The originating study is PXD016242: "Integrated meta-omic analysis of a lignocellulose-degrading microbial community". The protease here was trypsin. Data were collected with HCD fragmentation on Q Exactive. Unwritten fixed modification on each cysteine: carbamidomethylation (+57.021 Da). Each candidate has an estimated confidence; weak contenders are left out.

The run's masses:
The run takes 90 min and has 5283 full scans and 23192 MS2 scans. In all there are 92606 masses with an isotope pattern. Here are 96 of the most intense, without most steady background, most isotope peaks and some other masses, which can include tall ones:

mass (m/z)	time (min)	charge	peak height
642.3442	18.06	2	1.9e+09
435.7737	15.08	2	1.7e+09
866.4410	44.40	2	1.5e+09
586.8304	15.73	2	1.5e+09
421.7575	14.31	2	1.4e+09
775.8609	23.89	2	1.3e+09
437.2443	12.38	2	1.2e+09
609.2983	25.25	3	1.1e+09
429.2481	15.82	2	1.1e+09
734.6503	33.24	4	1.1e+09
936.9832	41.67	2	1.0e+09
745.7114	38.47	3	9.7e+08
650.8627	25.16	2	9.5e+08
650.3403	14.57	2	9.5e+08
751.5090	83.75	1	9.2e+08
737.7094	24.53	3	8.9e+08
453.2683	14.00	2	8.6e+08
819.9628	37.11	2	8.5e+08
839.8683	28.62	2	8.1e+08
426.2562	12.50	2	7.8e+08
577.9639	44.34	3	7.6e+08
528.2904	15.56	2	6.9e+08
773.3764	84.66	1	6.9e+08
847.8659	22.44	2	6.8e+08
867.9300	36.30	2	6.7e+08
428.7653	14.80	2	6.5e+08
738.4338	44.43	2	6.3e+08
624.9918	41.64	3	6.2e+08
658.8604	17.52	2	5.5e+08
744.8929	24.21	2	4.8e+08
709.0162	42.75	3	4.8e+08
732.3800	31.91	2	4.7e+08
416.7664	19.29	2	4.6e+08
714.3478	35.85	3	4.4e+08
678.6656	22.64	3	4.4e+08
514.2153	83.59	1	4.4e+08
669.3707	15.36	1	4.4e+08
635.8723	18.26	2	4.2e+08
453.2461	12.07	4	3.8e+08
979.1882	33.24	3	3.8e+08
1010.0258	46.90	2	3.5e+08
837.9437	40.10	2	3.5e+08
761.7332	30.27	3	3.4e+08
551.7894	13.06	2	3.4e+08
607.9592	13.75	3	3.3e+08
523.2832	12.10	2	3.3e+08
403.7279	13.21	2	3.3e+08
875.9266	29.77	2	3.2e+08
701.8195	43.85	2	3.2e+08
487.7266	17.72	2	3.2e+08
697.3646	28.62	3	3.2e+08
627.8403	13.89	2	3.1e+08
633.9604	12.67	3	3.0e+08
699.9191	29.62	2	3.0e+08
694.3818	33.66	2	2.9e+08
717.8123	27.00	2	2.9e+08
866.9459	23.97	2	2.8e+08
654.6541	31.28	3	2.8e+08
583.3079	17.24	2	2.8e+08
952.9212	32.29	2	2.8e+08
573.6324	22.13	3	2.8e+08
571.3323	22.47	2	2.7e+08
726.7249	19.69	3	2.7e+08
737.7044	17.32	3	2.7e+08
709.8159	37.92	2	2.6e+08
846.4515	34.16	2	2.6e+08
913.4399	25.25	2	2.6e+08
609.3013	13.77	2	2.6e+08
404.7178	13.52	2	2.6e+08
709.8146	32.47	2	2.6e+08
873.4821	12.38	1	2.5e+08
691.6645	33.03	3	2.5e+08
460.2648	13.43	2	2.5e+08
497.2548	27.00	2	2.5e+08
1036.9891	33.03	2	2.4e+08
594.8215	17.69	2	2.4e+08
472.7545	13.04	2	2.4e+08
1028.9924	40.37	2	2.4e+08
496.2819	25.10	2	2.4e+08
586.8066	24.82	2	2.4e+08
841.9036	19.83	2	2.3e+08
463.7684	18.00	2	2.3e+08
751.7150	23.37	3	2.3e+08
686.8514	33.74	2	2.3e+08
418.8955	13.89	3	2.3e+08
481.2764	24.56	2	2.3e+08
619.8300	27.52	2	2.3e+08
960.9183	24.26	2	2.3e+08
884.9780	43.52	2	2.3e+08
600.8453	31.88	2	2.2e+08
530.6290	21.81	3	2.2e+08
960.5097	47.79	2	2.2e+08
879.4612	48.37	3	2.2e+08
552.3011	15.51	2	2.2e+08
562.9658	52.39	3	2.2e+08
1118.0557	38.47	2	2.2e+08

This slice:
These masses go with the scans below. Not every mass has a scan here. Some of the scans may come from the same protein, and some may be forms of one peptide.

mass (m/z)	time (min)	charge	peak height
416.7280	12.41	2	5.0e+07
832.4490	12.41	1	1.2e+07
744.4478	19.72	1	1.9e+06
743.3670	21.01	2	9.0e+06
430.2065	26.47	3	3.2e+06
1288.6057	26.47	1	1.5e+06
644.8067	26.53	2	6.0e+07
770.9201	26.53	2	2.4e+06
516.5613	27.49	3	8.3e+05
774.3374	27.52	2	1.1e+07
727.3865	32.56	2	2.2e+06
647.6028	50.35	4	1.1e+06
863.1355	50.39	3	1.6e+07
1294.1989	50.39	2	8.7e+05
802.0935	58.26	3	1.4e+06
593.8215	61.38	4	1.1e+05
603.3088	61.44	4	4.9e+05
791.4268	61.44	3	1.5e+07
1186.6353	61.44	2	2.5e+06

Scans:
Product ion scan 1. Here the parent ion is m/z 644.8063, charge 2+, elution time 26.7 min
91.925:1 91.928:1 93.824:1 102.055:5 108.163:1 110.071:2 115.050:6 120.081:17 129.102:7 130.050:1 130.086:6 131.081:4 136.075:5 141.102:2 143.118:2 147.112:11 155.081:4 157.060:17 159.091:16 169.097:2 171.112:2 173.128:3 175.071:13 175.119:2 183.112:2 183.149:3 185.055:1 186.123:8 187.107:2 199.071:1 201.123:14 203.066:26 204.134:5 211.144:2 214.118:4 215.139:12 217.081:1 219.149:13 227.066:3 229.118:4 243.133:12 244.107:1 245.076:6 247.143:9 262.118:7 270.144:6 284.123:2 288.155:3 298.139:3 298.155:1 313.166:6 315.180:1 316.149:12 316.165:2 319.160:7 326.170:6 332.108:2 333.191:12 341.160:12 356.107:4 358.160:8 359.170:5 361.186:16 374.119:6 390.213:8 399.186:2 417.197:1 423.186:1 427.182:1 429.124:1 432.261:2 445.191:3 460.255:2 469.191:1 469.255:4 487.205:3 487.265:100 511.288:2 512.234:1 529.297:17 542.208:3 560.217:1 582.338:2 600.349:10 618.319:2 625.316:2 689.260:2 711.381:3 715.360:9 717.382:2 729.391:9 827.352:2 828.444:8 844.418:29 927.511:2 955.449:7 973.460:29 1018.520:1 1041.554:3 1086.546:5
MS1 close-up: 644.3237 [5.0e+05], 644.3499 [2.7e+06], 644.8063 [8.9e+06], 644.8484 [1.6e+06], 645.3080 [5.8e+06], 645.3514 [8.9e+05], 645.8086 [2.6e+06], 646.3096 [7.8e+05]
Fragment assignments: {"y1": 147.112, "y2": 333.191, "y3": 390.213, "y4": 487.265, "y5": 600.349, "y6": 729.391, "y7": 844.418, "y8": 973.460, "y9": 1086.546, "b2": 203.066, "b3": 316.149, "b4": 445.191, "b5": 560.217, "b6": 689.260, "y1-H2O": 129.102, "y1-NH3": 130.086, "y2-H2O": 315.180, "y2-NH3": 316.165, "y4-H2O": 469.255, "y6-H2O": 711.381, "y8-H2O": 955.449, "b2-H2O": 185.055, "b3-H2O": 298.139, "b4-H2O": 427.182, "b5-H2O": 542.208, "a2": 175.071, "a3": 288.155, "a4": 417.197, "int(PG)": 155.081, "int(LP-CO)": 183.149, "int(DI-CO)": 201.123, "int(LP)": 211.144, "int(IE-CO)": 215.139, "int(ED-CO)": 217.081, "int(ED-H2O)": 227.066, "int(DI)": 229.118, "int(IE)": 243.133, "int(GW)": 244.107, "int(ED)": 245.076, "int(PGW)": 341.160, "int(EDE-H2O)": 356.107, "int(DIE)": 358.160, "int(EDE)": 374.119, "int(IEDE)": 487.205, "immonium E": 102.055, "immonium W": 159.091}
ID: SDIEDELPGWK
Estimated probability: 0.99

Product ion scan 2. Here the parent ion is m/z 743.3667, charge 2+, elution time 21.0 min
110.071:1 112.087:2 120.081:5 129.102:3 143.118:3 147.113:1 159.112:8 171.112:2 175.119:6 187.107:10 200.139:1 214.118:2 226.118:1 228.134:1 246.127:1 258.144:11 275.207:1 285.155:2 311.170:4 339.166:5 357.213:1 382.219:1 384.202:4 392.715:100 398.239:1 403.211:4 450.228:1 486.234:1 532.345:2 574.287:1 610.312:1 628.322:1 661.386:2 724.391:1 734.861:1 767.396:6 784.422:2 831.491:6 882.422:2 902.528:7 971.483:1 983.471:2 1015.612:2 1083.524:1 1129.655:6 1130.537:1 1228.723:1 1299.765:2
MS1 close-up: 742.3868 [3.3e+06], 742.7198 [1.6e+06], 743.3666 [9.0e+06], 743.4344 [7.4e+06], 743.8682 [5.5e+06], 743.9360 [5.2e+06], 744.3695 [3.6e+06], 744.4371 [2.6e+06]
Fragment assignments: {"y1": 175.119, "y3": 403.211, "y6": 784.422, "y6++": 392.715, "y7++": 450.228, "y9++": 574.287, "b3": 339.166, "b4": 486.234, "b9": 1083.524, "y6-NH3": 767.396, "y6-NH3++": 384.202, "y7-NH3": 882.422, "y8-NH3": 983.471, "y9-NH3": 1130.537, "a3": 311.170, "int(NI-CO)": 200.139, "int(PQ)": 226.118, "int(NI)": 228.134, "int(PQR)": 382.219, "int(PQRPM)": 610.312, "immonium R-NH3": 112.087, "immonium F": 120.081}
ID: [Gln->pyro-Glu]-QNIFTDPQRPMR
Estimated probability: 0.99
Probable co-eluting peptide: SVAVNLAGIEGSLKK [z=2] - y1 147.113, b2 187.107, b3 258.144, y2 275.207, b4 357.213, y5 532.345, y6 661.386, y8 831.491, y9 902.528, y10 1015.612, y11 1129.655, y12 1228.723, y13 1299.765

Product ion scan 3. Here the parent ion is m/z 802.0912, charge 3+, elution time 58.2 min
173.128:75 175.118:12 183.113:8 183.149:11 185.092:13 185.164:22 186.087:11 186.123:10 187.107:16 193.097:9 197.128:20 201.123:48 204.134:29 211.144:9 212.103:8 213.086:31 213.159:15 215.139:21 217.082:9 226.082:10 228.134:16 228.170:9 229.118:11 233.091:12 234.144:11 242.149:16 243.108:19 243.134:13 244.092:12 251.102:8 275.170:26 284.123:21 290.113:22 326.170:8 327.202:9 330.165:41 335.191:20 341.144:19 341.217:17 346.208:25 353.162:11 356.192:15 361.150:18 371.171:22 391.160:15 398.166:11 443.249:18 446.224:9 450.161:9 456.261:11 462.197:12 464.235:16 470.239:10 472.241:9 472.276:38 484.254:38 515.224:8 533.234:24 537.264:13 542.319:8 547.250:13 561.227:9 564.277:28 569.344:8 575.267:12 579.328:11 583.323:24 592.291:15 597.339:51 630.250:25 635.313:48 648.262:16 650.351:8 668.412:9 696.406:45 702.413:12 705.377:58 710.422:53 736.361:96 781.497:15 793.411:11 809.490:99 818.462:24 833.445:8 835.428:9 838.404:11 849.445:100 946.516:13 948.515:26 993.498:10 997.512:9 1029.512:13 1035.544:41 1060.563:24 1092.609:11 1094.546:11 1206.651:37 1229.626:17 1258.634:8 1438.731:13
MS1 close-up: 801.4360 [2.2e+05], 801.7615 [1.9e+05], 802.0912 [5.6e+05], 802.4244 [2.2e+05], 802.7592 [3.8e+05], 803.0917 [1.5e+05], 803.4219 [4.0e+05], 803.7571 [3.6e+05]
Fragment assignments: {"y2": 204.134, "y3": 275.170, "y4": 346.208, "y5": 564.277, "y6": 635.313, "y7": 736.361, "y8": 849.445, "y9": 948.515, "y10": 1035.544, "b2": 197.128, "b4": 470.239, "b5": 583.323, "b6": 696.406, "b7": 809.490, "b10": 1092.609, "b12": 1206.651, "y2-H2O": 186.123, "y2-NH3": 187.107, "y5-NH3": 547.250, "b14-H2O": 1438.731, "a6": 668.412, "a7": 781.497, "int(AGG)": 186.087, "int(DAG)": 244.092, "int(PDA)": 284.123, "int(IPD)": 326.170, "int(PDAG)": 341.144, "int(PSW-H2O)": 353.162, "int(AW[Dioxidation]A)": 361.150, "int(PSW)": 371.171, "int(TAW[Dioxidation])": 391.160, "int(PDAGG)": 398.166, "int(TAW[Dioxidation]A)": 462.197, "int(PSWI)": 484.254, "int(PDAGGY)": 561.227, "int(PSWIL)": 597.339, "int(PSWILI)": 710.422}
ID: VPSWILIPDAGGYSVLTAW[Dioxidation]AAGK
Estimated probability: 0.90

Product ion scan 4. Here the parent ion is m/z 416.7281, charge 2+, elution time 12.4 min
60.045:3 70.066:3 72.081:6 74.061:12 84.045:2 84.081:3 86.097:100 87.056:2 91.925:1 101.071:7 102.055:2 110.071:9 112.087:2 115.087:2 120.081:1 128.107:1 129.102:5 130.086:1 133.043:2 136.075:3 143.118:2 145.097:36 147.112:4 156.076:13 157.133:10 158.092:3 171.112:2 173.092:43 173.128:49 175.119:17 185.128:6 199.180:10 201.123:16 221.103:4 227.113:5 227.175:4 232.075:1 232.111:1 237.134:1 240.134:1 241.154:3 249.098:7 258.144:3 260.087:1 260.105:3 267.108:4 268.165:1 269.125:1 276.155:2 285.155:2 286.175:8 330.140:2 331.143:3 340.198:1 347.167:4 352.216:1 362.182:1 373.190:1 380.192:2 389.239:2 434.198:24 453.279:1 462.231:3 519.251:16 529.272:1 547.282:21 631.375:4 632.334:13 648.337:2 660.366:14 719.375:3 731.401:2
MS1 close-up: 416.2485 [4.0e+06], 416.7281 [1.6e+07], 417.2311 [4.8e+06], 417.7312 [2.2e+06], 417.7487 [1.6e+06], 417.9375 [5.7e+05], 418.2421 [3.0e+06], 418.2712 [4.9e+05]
Fragment assignments: {"y1": 175.119, "y3": 347.167, "y4": 434.198, "y5": 547.282, "y6": 660.366, "y7": 731.401, "b2": 173.092, "b3": 286.175, "y1-NH3": 158.092, "y3-NH3": 330.140, "y5-H2O": 529.272, "b3-H2O": 268.165, "a1": 74.061, "a2": 145.097, "int(AL-CO)": 157.133, "int(LS-CO)": 173.128, "int(AL)": 185.128, "int(LL-CO)": 199.180, "int(LS)": 201.123, "int(LL)": 227.175, "int(LSG-H2O)": 240.134, "int(LSG)": 258.144, "int(SGD)": 260.087, "immonium S": 60.045, "immonium L/I": 86.097, "immonium R-NH3": 112.087}
ID: TALLSGDR
Estimated probability: 0.99

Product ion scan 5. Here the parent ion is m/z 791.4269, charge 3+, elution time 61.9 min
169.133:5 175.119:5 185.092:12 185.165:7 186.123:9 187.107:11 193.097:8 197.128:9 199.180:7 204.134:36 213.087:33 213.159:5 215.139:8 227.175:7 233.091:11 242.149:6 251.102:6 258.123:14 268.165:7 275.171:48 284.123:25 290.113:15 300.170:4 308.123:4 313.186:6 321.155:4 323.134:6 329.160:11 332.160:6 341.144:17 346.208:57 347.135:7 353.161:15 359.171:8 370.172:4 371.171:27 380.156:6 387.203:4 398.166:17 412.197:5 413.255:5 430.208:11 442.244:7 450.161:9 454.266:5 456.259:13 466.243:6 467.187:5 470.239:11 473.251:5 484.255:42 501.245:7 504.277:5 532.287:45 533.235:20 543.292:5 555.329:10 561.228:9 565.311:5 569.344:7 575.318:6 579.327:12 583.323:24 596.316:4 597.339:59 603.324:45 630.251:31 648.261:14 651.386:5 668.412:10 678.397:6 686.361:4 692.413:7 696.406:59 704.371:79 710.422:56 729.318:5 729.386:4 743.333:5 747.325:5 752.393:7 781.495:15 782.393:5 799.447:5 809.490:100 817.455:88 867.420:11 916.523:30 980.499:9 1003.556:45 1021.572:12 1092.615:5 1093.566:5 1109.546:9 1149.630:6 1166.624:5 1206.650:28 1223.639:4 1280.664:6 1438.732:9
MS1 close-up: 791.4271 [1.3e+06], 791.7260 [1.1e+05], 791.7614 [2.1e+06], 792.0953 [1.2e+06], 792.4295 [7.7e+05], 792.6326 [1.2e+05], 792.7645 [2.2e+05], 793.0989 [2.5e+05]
Relative to scan 3, this peptide measures about 31.99 Da lighter. The peaks in common include scan 3's b5, b6, b7, b10, b12, y2, y3 and y4. Shifted by that mass: scan 3's y5 to 532.287, y6 to 603.324, y7 to 704.371, y8 to 817.455, y9 to 916.523.
Fragment assignments: {"y2": 204.134, "y3": 275.171, "y4": 346.208, "y5": 532.287, "y6": 603.324, "y7": 704.371, "y8": 817.455, "y9": 916.523, "y10": 1003.556, "y11": 1166.624, "y12": 1223.639, "y13": 1280.664, "y16++": 782.393, "b2": 197.128, "b4": 470.239, "b5": 583.323, "b6": 696.406, "b7": 809.490, "b9": 1021.572, "b10": 1092.615, "b11": 1149.630, "b12": 1206.650, "y2-H2O": 186.123, "y2-NH3": 187.107, "y7-H2O": 686.361, "y8-H2O": 799.447, "b5-H2O": 565.311, "b6-H2O": 678.397, "b14-H2O": 1438.732, "a2": 169.133, "a4": 442.244, "a5": 555.329, "a6": 668.412, "a7": 781.495, "int(PS)": 185.092, "int(VL-CO)": 185.165, "int(IL-CO)": 199.180, "int(PD)": 213.087, "int(VL)": 213.159, "int(LT)": 215.139, "int(IL)": 227.175, "int(YS-H2O)": 233.091, "int(YS)": 251.102, "int(AW)": 258.123, "int(PDA)": 284.123, "int(GYS-H2O)": 290.113, "int(WI)": 300.170, "int(GYS)": 308.123, "int(AWA)": 329.160, "int(PDAG)": 341.144, "int(PSW-H2O)": 353.161, "int(TAW)": 359.171, "int(PSW)": 371.171, "int(SWI)": 387.203, "int(PDAGG)": 398.166, "int(WIL)": 413.255, "int(TAWA)": 430.208, "int(PSWI)": 484.255, "int(PDAGGY)": 561.228, "int(PSWIL)": 597.339, "int(PSWILI)": 710.422}
ID: VPSWILIPDAGGYSVLTAWAAGK
Estimated probability: 0.99

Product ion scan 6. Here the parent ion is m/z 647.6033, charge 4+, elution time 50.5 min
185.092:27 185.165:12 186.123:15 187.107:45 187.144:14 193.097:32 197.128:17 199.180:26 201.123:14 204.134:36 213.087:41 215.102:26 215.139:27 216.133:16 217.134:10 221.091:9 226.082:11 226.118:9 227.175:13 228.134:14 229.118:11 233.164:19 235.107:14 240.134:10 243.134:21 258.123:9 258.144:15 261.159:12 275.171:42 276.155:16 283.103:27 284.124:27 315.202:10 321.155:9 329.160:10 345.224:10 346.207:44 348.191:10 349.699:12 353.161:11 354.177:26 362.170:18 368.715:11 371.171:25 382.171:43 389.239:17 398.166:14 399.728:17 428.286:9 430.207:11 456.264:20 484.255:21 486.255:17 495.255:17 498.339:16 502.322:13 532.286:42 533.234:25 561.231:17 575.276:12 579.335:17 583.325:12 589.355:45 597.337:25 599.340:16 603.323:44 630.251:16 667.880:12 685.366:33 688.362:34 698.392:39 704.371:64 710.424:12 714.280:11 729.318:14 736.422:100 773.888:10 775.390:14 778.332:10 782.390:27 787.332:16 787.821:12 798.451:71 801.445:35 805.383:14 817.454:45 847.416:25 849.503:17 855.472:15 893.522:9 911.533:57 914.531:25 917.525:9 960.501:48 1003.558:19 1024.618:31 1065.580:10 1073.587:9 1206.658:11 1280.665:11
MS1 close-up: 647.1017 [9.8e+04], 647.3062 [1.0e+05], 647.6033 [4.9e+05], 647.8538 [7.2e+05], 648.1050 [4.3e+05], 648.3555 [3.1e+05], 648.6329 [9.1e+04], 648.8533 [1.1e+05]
Against scan 5, this peptide measures about 215.13 Da heavier. The peaks in common include that scan's y4, y5, y6, y7, y8, y10, y13 and y16++. Shifted by that mass: scan 5's b4 to 685.366 (b6 here), b5 to 798.451 (b7 here), b6 to 911.533 (b8 here), b7 to 1024.618 (b9 here).
Fragment assignments: {"y2": 204.134, "y3": 275.171, "y4": 346.207, "y5": 532.286, "y6": 603.323, "y7": 704.371, "y8": 817.454, "y10": 1003.558, "y13": 1280.665, "y16++": 782.390, "b2": 216.133, "b3": 315.202, "b6": 685.366, "b7": 798.451, "b7++": 399.728, "b8": 911.533, "b9": 1024.618, "y2-H2O": 186.123, "y2-NH3": 187.107, "y3-NH3": 258.144, "b8-H2O": 893.522, "int(PDA)": 284.124, "int(AWA)": 329.160, "int(PSW-H2O)": 353.161, "int(PSW)": 371.171, "int(PDAGG)": 398.166, "int(TAWA)": 430.207, "int(PSWI)": 484.255, "int(PDAGGY)": 561.231, "int(PSWIL)": 597.337, "int(PSWILI)": 710.424}
ID: SKVPSWILIPDAGGYSVLTAWAAGK
Estimated probability: 0.99

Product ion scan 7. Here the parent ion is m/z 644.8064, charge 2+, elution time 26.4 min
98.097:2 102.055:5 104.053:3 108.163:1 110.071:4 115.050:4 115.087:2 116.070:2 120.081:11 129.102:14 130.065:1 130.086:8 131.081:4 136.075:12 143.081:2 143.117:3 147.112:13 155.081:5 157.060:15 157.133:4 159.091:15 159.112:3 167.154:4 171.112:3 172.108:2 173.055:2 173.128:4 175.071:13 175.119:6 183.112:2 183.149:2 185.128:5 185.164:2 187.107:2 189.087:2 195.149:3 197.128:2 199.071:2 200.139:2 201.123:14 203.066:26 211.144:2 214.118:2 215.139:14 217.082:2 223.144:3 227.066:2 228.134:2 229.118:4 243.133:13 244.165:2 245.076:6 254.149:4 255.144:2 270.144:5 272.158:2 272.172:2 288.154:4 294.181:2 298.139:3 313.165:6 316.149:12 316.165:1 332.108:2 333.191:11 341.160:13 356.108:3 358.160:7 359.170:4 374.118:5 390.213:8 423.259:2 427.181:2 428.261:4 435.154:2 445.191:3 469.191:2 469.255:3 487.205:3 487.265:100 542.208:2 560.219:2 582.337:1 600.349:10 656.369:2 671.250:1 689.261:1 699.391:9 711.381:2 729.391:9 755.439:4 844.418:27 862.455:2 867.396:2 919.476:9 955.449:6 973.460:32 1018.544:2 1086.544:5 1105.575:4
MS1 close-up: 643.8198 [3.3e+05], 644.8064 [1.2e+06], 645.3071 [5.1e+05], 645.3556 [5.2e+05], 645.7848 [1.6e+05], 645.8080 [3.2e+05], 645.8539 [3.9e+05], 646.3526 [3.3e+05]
The same precursor as scan 1 and at about the same time. Shared peaks include scan 1's y2, y3, y4, y5, y6, y7, y8 and y9.
Fragment assignments: {"y1": 147.112, "y2": 333.191, "y3": 390.213, "y4": 487.265, "y5": 600.349, "y6": 729.391, "y7": 844.418, "y8": 973.460, "y9": 1086.544, "b2": 203.066, "b3": 316.149, "b4": 445.191, "b5": 560.219, "b6": 689.261, "y1-H2O": 129.102, "y1-NH3": 130.086, "y2-NH3": 316.165, "y4-H2O": 469.255, "y6-H2O": 711.381, "y8-H2O": 955.449, "b3-H2O": 298.139, "b4-H2O": 427.181, "b5-H2O": 542.208, "b6-H2O": 671.250, "a2": 175.071, "a3": 288.154, "int(PG)": 155.081, "int(LP-CO)": 183.149, "int(DI-CO)": 201.123, "int(LP)": 211.144, "int(IE-CO)": 215.139, "int(ED-CO)": 217.082, "int(ED-H2O)": 227.066, "int(DI)": 229.118, "int(IE)": 243.133, "int(ED)": 245.076, "int(PGW)": 341.160, "int(EDE-H2O)": 356.108, "int(DIE)": 358.160, "int(EDE)": 374.118, "int(IEDE)": 487.205, "immonium E": 102.055, "immonium W": 159.091}
ID: SDIEDELPGWK
Estimated probability: 0.99
Probable co-eluting peptide: LASVGYPLWQR [z=2] - y1 175.119, b2 185.128, b3 272.158, y5 699.391, y6 862.455, y7 919.476, y8 1018.544, y9 1105.575

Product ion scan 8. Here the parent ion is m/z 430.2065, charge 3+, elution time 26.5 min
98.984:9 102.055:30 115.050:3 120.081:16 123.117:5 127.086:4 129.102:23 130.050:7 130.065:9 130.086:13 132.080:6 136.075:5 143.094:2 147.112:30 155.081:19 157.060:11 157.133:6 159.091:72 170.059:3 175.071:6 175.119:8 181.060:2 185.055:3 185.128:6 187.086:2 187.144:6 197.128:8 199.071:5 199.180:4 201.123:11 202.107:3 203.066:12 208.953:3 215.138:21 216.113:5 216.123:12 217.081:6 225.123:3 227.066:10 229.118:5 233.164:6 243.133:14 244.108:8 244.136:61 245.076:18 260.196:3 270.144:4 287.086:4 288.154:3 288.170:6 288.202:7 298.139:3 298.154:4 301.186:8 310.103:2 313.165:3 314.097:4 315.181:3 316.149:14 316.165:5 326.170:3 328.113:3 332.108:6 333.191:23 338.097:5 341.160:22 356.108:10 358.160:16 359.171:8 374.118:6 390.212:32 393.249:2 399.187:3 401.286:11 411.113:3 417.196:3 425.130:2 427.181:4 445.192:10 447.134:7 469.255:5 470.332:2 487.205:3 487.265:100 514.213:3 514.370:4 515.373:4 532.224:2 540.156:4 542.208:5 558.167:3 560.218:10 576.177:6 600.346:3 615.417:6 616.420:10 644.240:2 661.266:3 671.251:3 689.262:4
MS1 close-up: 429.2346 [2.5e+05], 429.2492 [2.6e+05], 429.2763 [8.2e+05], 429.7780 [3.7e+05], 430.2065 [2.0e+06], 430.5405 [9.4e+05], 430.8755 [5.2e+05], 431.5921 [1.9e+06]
The same neutral mass as scan 1, at another charge and at about the same time. Recurring here: scan 1's b4, b5, b6, y1, y2, y3, y4 and y5.
Fragment assignments: {"y1": 147.112, "y2": 333.191, "y3": 390.212, "y4": 487.265, "y4++": 244.136, "y5": 600.346, "b2": 203.066, "b3": 316.149, "b4": 445.192, "b5": 560.218, "b6": 689.262, "y1-H2O": 129.102, "y1-NH3": 130.086, "y2-H2O": 315.181, "y2-NH3": 316.165, "y4-H2O": 469.255, "b2-H2O": 185.055, "b3-H2O": 298.139, "b4-H2O": 427.181, "b5-H2O": 542.208, "b6-H2O": 671.251, "a2": 175.071, "a3": 288.154, "a4": 417.196, "a5": 532.224, "a6": 661.266, "int(PG-CO)": 127.086, "int(PG)": 155.081, "int(DI-CO)": 201.123, "int(IE-CO)": 215.138, "int(GW-CO)": 216.113, "int(ED-CO)": 217.081, "int(IE-H2O)": 225.123, "int(ED-H2O)": 227.066, "int(DI)": 229.118, "int(IE)": 243.133, "int(GW)": 244.108, "int(ED)": 245.076, "int(PGW)": 341.160, "int(EDE-H2O)": 356.108, "int(DIE)": 358.160, "int(EDE)": 374.118, "int(IEDE)": 487.205, "immonium E": 102.055, "immonium W": 159.091}
ID: SDIEDELPGWK
Estimated probability: 0.99

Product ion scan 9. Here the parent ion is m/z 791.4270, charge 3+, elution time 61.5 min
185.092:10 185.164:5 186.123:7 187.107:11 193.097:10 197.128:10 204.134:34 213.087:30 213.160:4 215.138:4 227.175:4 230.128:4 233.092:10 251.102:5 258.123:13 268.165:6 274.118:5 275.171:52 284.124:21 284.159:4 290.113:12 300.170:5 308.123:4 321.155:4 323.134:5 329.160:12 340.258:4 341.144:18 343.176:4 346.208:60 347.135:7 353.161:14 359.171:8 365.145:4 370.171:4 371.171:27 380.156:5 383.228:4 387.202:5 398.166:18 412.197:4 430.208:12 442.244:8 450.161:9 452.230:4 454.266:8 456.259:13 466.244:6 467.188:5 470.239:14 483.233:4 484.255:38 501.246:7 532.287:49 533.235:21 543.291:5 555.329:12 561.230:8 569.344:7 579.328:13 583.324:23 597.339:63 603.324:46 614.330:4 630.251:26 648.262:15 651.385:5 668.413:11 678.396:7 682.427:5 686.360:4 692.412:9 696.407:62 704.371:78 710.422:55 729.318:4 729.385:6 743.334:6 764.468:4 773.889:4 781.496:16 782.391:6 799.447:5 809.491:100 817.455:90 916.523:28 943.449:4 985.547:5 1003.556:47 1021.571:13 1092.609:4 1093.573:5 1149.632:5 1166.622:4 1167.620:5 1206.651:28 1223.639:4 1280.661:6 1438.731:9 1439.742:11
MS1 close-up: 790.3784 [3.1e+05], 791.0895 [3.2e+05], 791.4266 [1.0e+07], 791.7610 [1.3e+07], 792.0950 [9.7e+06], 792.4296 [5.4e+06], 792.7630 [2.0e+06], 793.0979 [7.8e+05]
The same precursor as scan 5 and at about the same time. The peaks in common include scan 5's y7, y8, y9, y10, y11, y12, y13 and y16++.
Fragment assignments: {"y2": 204.134, "y3": 275.171, "y4": 346.208, "y5": 532.287, "y6": 603.324, "y7": 704.371, "y8": 817.455, "y9": 916.523, "y10": 1003.556, "y11": 1166.622, "y12": 1223.639, "y13": 1280.661, "y16++": 782.391, "b2": 197.128, "b3": 284.159, "b4": 470.239, "b5": 583.324, "b6": 696.407, "b7": 809.491, "b9": 1021.571, "b10": 1092.609, "b11": 1149.632, "b12": 1206.651, "y2-H2O": 186.123, "y2-NH3": 187.107, "y7-H2O": 686.360, "y8-H2O": 799.447, "y10-H2O": 985.547, "b4-H2O": 452.230, "b6-H2O": 678.396, "b14-H2O": 1438.731, "a4": 442.244, "a5": 555.329, "a6": 668.413, "a7": 781.496, "int(PS)": 185.092, "int(VL-CO)": 185.164, "int(PD)": 213.087, "int(VL)": 213.160, "int(LT)": 215.138, "int(IL)": 227.175, "int(AW-CO)": 230.128, "int(YS-H2O)": 233.092, "int(YS)": 251.102, "int(AW)": 258.123, "int(SW)": 274.118, "int(PDA)": 284.124, "int(GYS-H2O)": 290.113, "int(WI)": 300.170, "int(GYS)": 308.123, "int(AWA)": 329.160, "int(ILI)": 340.258, "int(PDAG)": 341.144, "int(PSW-H2O)": 353.161, "int(TAW)": 359.171, "int(GGYS)": 365.145, "int(PSW)": 371.171, "int(SWI)": 387.202, "int(PDAGG)": 398.166, "int(TAWA)": 430.208, "int(PSWI)": 484.255, "int(PDAGGY)": 561.230, "int(PSWIL)": 597.339, "int(PSWILI)": 710.422, "y11 M+1": 1167.620, "b14-H2O M+1": 1439.742}
ID: VPSWILIPDAGGYSVLTAWAAGK
Estimated probability: 0.99

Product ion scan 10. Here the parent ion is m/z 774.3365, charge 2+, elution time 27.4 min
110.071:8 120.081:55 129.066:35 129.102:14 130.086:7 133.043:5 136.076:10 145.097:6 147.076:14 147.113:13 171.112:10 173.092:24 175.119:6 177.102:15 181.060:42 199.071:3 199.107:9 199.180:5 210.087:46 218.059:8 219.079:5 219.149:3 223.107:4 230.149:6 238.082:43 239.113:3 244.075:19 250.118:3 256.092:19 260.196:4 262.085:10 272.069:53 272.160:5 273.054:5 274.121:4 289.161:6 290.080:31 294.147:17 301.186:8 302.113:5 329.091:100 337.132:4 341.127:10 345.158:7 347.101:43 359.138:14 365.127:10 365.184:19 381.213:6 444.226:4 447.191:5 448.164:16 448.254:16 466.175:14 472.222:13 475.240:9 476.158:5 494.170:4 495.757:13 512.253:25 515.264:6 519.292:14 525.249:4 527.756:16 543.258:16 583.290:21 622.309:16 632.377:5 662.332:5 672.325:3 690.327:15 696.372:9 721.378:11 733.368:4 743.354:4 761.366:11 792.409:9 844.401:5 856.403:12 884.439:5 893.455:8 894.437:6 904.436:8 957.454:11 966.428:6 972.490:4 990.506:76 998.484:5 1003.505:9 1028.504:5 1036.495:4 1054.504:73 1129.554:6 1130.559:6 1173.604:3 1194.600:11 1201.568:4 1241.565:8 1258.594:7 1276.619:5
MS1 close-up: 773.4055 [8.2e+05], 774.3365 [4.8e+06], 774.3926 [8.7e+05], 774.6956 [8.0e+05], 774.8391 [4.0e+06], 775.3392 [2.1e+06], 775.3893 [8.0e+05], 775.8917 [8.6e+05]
Fragment assignments: {"y1": 147.113, "y2": 294.147, "y3": 365.184, "y4": 512.253, "y5": 583.290, "y6": 696.372, "y7": 856.403, "y8": 957.454, "y9": 1054.504, "y9++": 527.756, "y10": 1201.568, "y11": 1258.594, "b2": 290.080, "b3": 347.101, "b4": 494.170, "y1-H2O": 129.102, "y1-NH3": 130.086, "y2-CH4SO": 230.149, "y3-CH4SO": 301.186, "y4-CH4SO": 448.254, "y5-CH4SO": 519.292, "y6-CH4SO": 632.377, "y7-CH4SO": 792.409, "y8-CH4SO": 893.455, "y9-CH4SO": 990.506, "y9-H2O": 1036.495, "y9-CH4SO++": 495.757, "y11-CH4SO": 1194.600, "y11-NH3": 1241.565, "b2-H2O": 272.069, "b3-H2O": 329.091, "b4-H2O": 476.158, "a2": 262.085, "a4": 466.175, "int(PTC-H2O)": 341.127, "int(CLA)": 345.158, "int(PTC)": 359.138, "int(CGF)": 365.127, "int(PTCL)": 472.222, "int(PTCLA)": 543.258, "int(PTCLAF)": 690.327, "immonium F": 120.081, "immonium C(cam)": 133.043}
ID: ECGFPTCLAFAM[Oxidation]K
Estimated probability: 0.99

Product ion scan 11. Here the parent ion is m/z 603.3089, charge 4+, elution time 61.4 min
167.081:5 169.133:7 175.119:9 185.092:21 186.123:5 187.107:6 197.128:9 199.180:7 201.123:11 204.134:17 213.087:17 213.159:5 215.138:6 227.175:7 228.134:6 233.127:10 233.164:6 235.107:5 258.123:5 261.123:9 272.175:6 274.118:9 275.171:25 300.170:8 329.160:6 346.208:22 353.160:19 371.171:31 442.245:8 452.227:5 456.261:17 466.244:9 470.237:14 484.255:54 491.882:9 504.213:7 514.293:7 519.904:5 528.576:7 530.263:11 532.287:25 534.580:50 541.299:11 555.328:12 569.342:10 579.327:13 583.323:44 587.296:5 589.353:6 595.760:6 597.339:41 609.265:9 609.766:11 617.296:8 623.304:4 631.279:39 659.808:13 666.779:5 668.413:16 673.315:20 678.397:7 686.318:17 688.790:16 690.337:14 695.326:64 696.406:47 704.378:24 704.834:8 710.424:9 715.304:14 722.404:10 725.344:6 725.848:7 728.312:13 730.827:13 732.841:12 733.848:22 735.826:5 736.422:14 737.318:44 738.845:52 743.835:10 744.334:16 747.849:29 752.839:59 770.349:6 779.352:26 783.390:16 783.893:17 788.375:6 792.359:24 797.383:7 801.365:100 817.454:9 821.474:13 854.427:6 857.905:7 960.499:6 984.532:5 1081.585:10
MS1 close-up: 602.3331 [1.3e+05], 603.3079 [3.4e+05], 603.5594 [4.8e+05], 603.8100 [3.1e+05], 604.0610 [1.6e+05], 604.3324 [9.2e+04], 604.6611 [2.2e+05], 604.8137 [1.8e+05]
Fragment assignments: nothing assigned
ID: none found

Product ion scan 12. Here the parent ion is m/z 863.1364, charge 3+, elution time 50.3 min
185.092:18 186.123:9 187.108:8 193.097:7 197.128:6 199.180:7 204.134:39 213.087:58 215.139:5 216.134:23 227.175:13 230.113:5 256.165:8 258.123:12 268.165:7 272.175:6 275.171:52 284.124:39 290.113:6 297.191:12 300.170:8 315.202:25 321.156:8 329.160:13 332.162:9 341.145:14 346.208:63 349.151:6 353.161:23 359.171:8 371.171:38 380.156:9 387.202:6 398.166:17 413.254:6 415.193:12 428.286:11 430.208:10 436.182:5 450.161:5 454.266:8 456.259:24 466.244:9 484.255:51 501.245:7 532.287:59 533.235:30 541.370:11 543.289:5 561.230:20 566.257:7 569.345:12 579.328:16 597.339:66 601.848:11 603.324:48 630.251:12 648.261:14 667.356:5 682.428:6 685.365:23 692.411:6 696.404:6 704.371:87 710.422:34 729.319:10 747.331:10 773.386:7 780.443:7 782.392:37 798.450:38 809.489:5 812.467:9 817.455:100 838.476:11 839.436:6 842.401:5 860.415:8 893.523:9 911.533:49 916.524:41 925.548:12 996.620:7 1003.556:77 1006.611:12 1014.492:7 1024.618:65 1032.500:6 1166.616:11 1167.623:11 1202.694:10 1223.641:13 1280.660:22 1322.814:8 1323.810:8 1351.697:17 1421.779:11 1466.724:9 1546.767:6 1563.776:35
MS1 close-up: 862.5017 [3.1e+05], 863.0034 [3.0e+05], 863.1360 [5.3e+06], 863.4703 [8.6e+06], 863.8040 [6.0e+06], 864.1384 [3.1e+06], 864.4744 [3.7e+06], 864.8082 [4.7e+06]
Same neutral mass as scan 6, at another charge and at about the same time. The peaks in common include that scan's y4, y5, y6, y7, y8, y10, y13 and y16++.
Fragment assignments: {"y2": 204.134, "y3": 275.171, "y4": 346.208, "y5": 532.287, "y6": 603.324, "y7": 704.371, "y8": 817.455, "y9": 916.524, "y10": 1003.556, "y11": 1166.616, "y12": 1223.641, "y13": 1280.660, "y14": 1351.697, "y15": 1466.724, "y16": 1563.776, "y16++": 782.392, "b2": 216.134, "b3": 315.202, "b6": 685.365, "b7": 798.450, "b8": 911.533, "b9": 1024.618, "b14": 1421.779, "y2-H2O": 186.123, "y2-NH3": 187.108, "y16-H2O++": 773.386, "b3-H2O": 297.191, "b6-H2O": 667.356, "b7-H2O": 780.443, "b8-H2O": 893.523, "b9-H2O": 1006.611, "a9": 996.620, "int(PS)": 185.092, "int(VP)": 197.128, "int(IL-CO)": 199.180, "int(PD)": 213.087, "int(LT)": 215.139, "int(IL)": 227.175, "int(AW)": 258.123, "int(WI-CO)": 272.175, "int(PDA)": 284.124, "int(WI)": 300.170, "int(AWA)": 329.160, "int(PDAG)": 341.145, "int(AGGY)": 349.151, "int(PSW-H2O)": 353.161, "int(TAW)": 359.171, "int(PSW)": 371.171, "int(SWI)": 387.202, "int(PDAGG)": 398.166, "int(WIL)": 413.254, "int(TAWA)": 430.208, "int(PSWI)": 484.255, "int(PDAGGY)": 561.230, "int(PSWIL)": 597.339, "int(PSWILI)": 710.422, "y11 M+1": 1167.623}
ID: SKVPSWILIPDAGGYSVLTAWAAGK
Estimated probability: 0.99

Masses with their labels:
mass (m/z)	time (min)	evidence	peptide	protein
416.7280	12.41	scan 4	TALLSGDR	acsC
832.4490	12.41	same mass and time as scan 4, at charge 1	TALLSGDR	acsC
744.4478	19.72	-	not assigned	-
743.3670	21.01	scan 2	[Gln->pyro-Glu]-QNIFTDPQRPMR	acsC
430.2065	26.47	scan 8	SDIEDELPGWK	acsC
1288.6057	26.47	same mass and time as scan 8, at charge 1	SDIEDELPGWK	acsC
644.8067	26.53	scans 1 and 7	SDIEDELPGWK	acsC
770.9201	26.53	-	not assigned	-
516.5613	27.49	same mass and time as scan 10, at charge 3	ECGFPTCLAFAM[Oxidation]K	acsC
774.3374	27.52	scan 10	ECGFPTCLAFAM[Oxidation]K	acsC
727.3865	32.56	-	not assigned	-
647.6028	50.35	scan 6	SKVPSWILIPDAGGYSVLTAWAAGK	acsC
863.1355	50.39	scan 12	SKVPSWILIPDAGGYSVLTAWAAGK	acsC
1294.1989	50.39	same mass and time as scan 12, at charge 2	SKVPSWILIPDAGGYSVLTAWAAGK	acsC
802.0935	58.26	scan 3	VPSWILIPDAGGYSVLTAW[Dioxidation]AAGK	acsC
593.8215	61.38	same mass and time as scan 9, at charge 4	VPSWILIPDAGGYSVLTAWAAGK	acsC
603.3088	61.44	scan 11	not assigned	-
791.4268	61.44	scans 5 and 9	VPSWILIPDAGGYSVLTAWAAGK	acsC
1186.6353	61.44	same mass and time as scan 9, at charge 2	VPSWILIPDAGGYSVLTAWAAGK	acsC

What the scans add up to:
- Scans 1, 2, 3, 4, 5, 6, 7, 8, 9, 10 and 12: 6 peptides of Corrinoid/iron-sulfur protein large subunit (acsC, F4LVQ0, Tepidanaerobacter acetatoxydans). These scans cover residues 19-31, 252-259, 312-323, 360-384 and 419-429 of its 454 residues.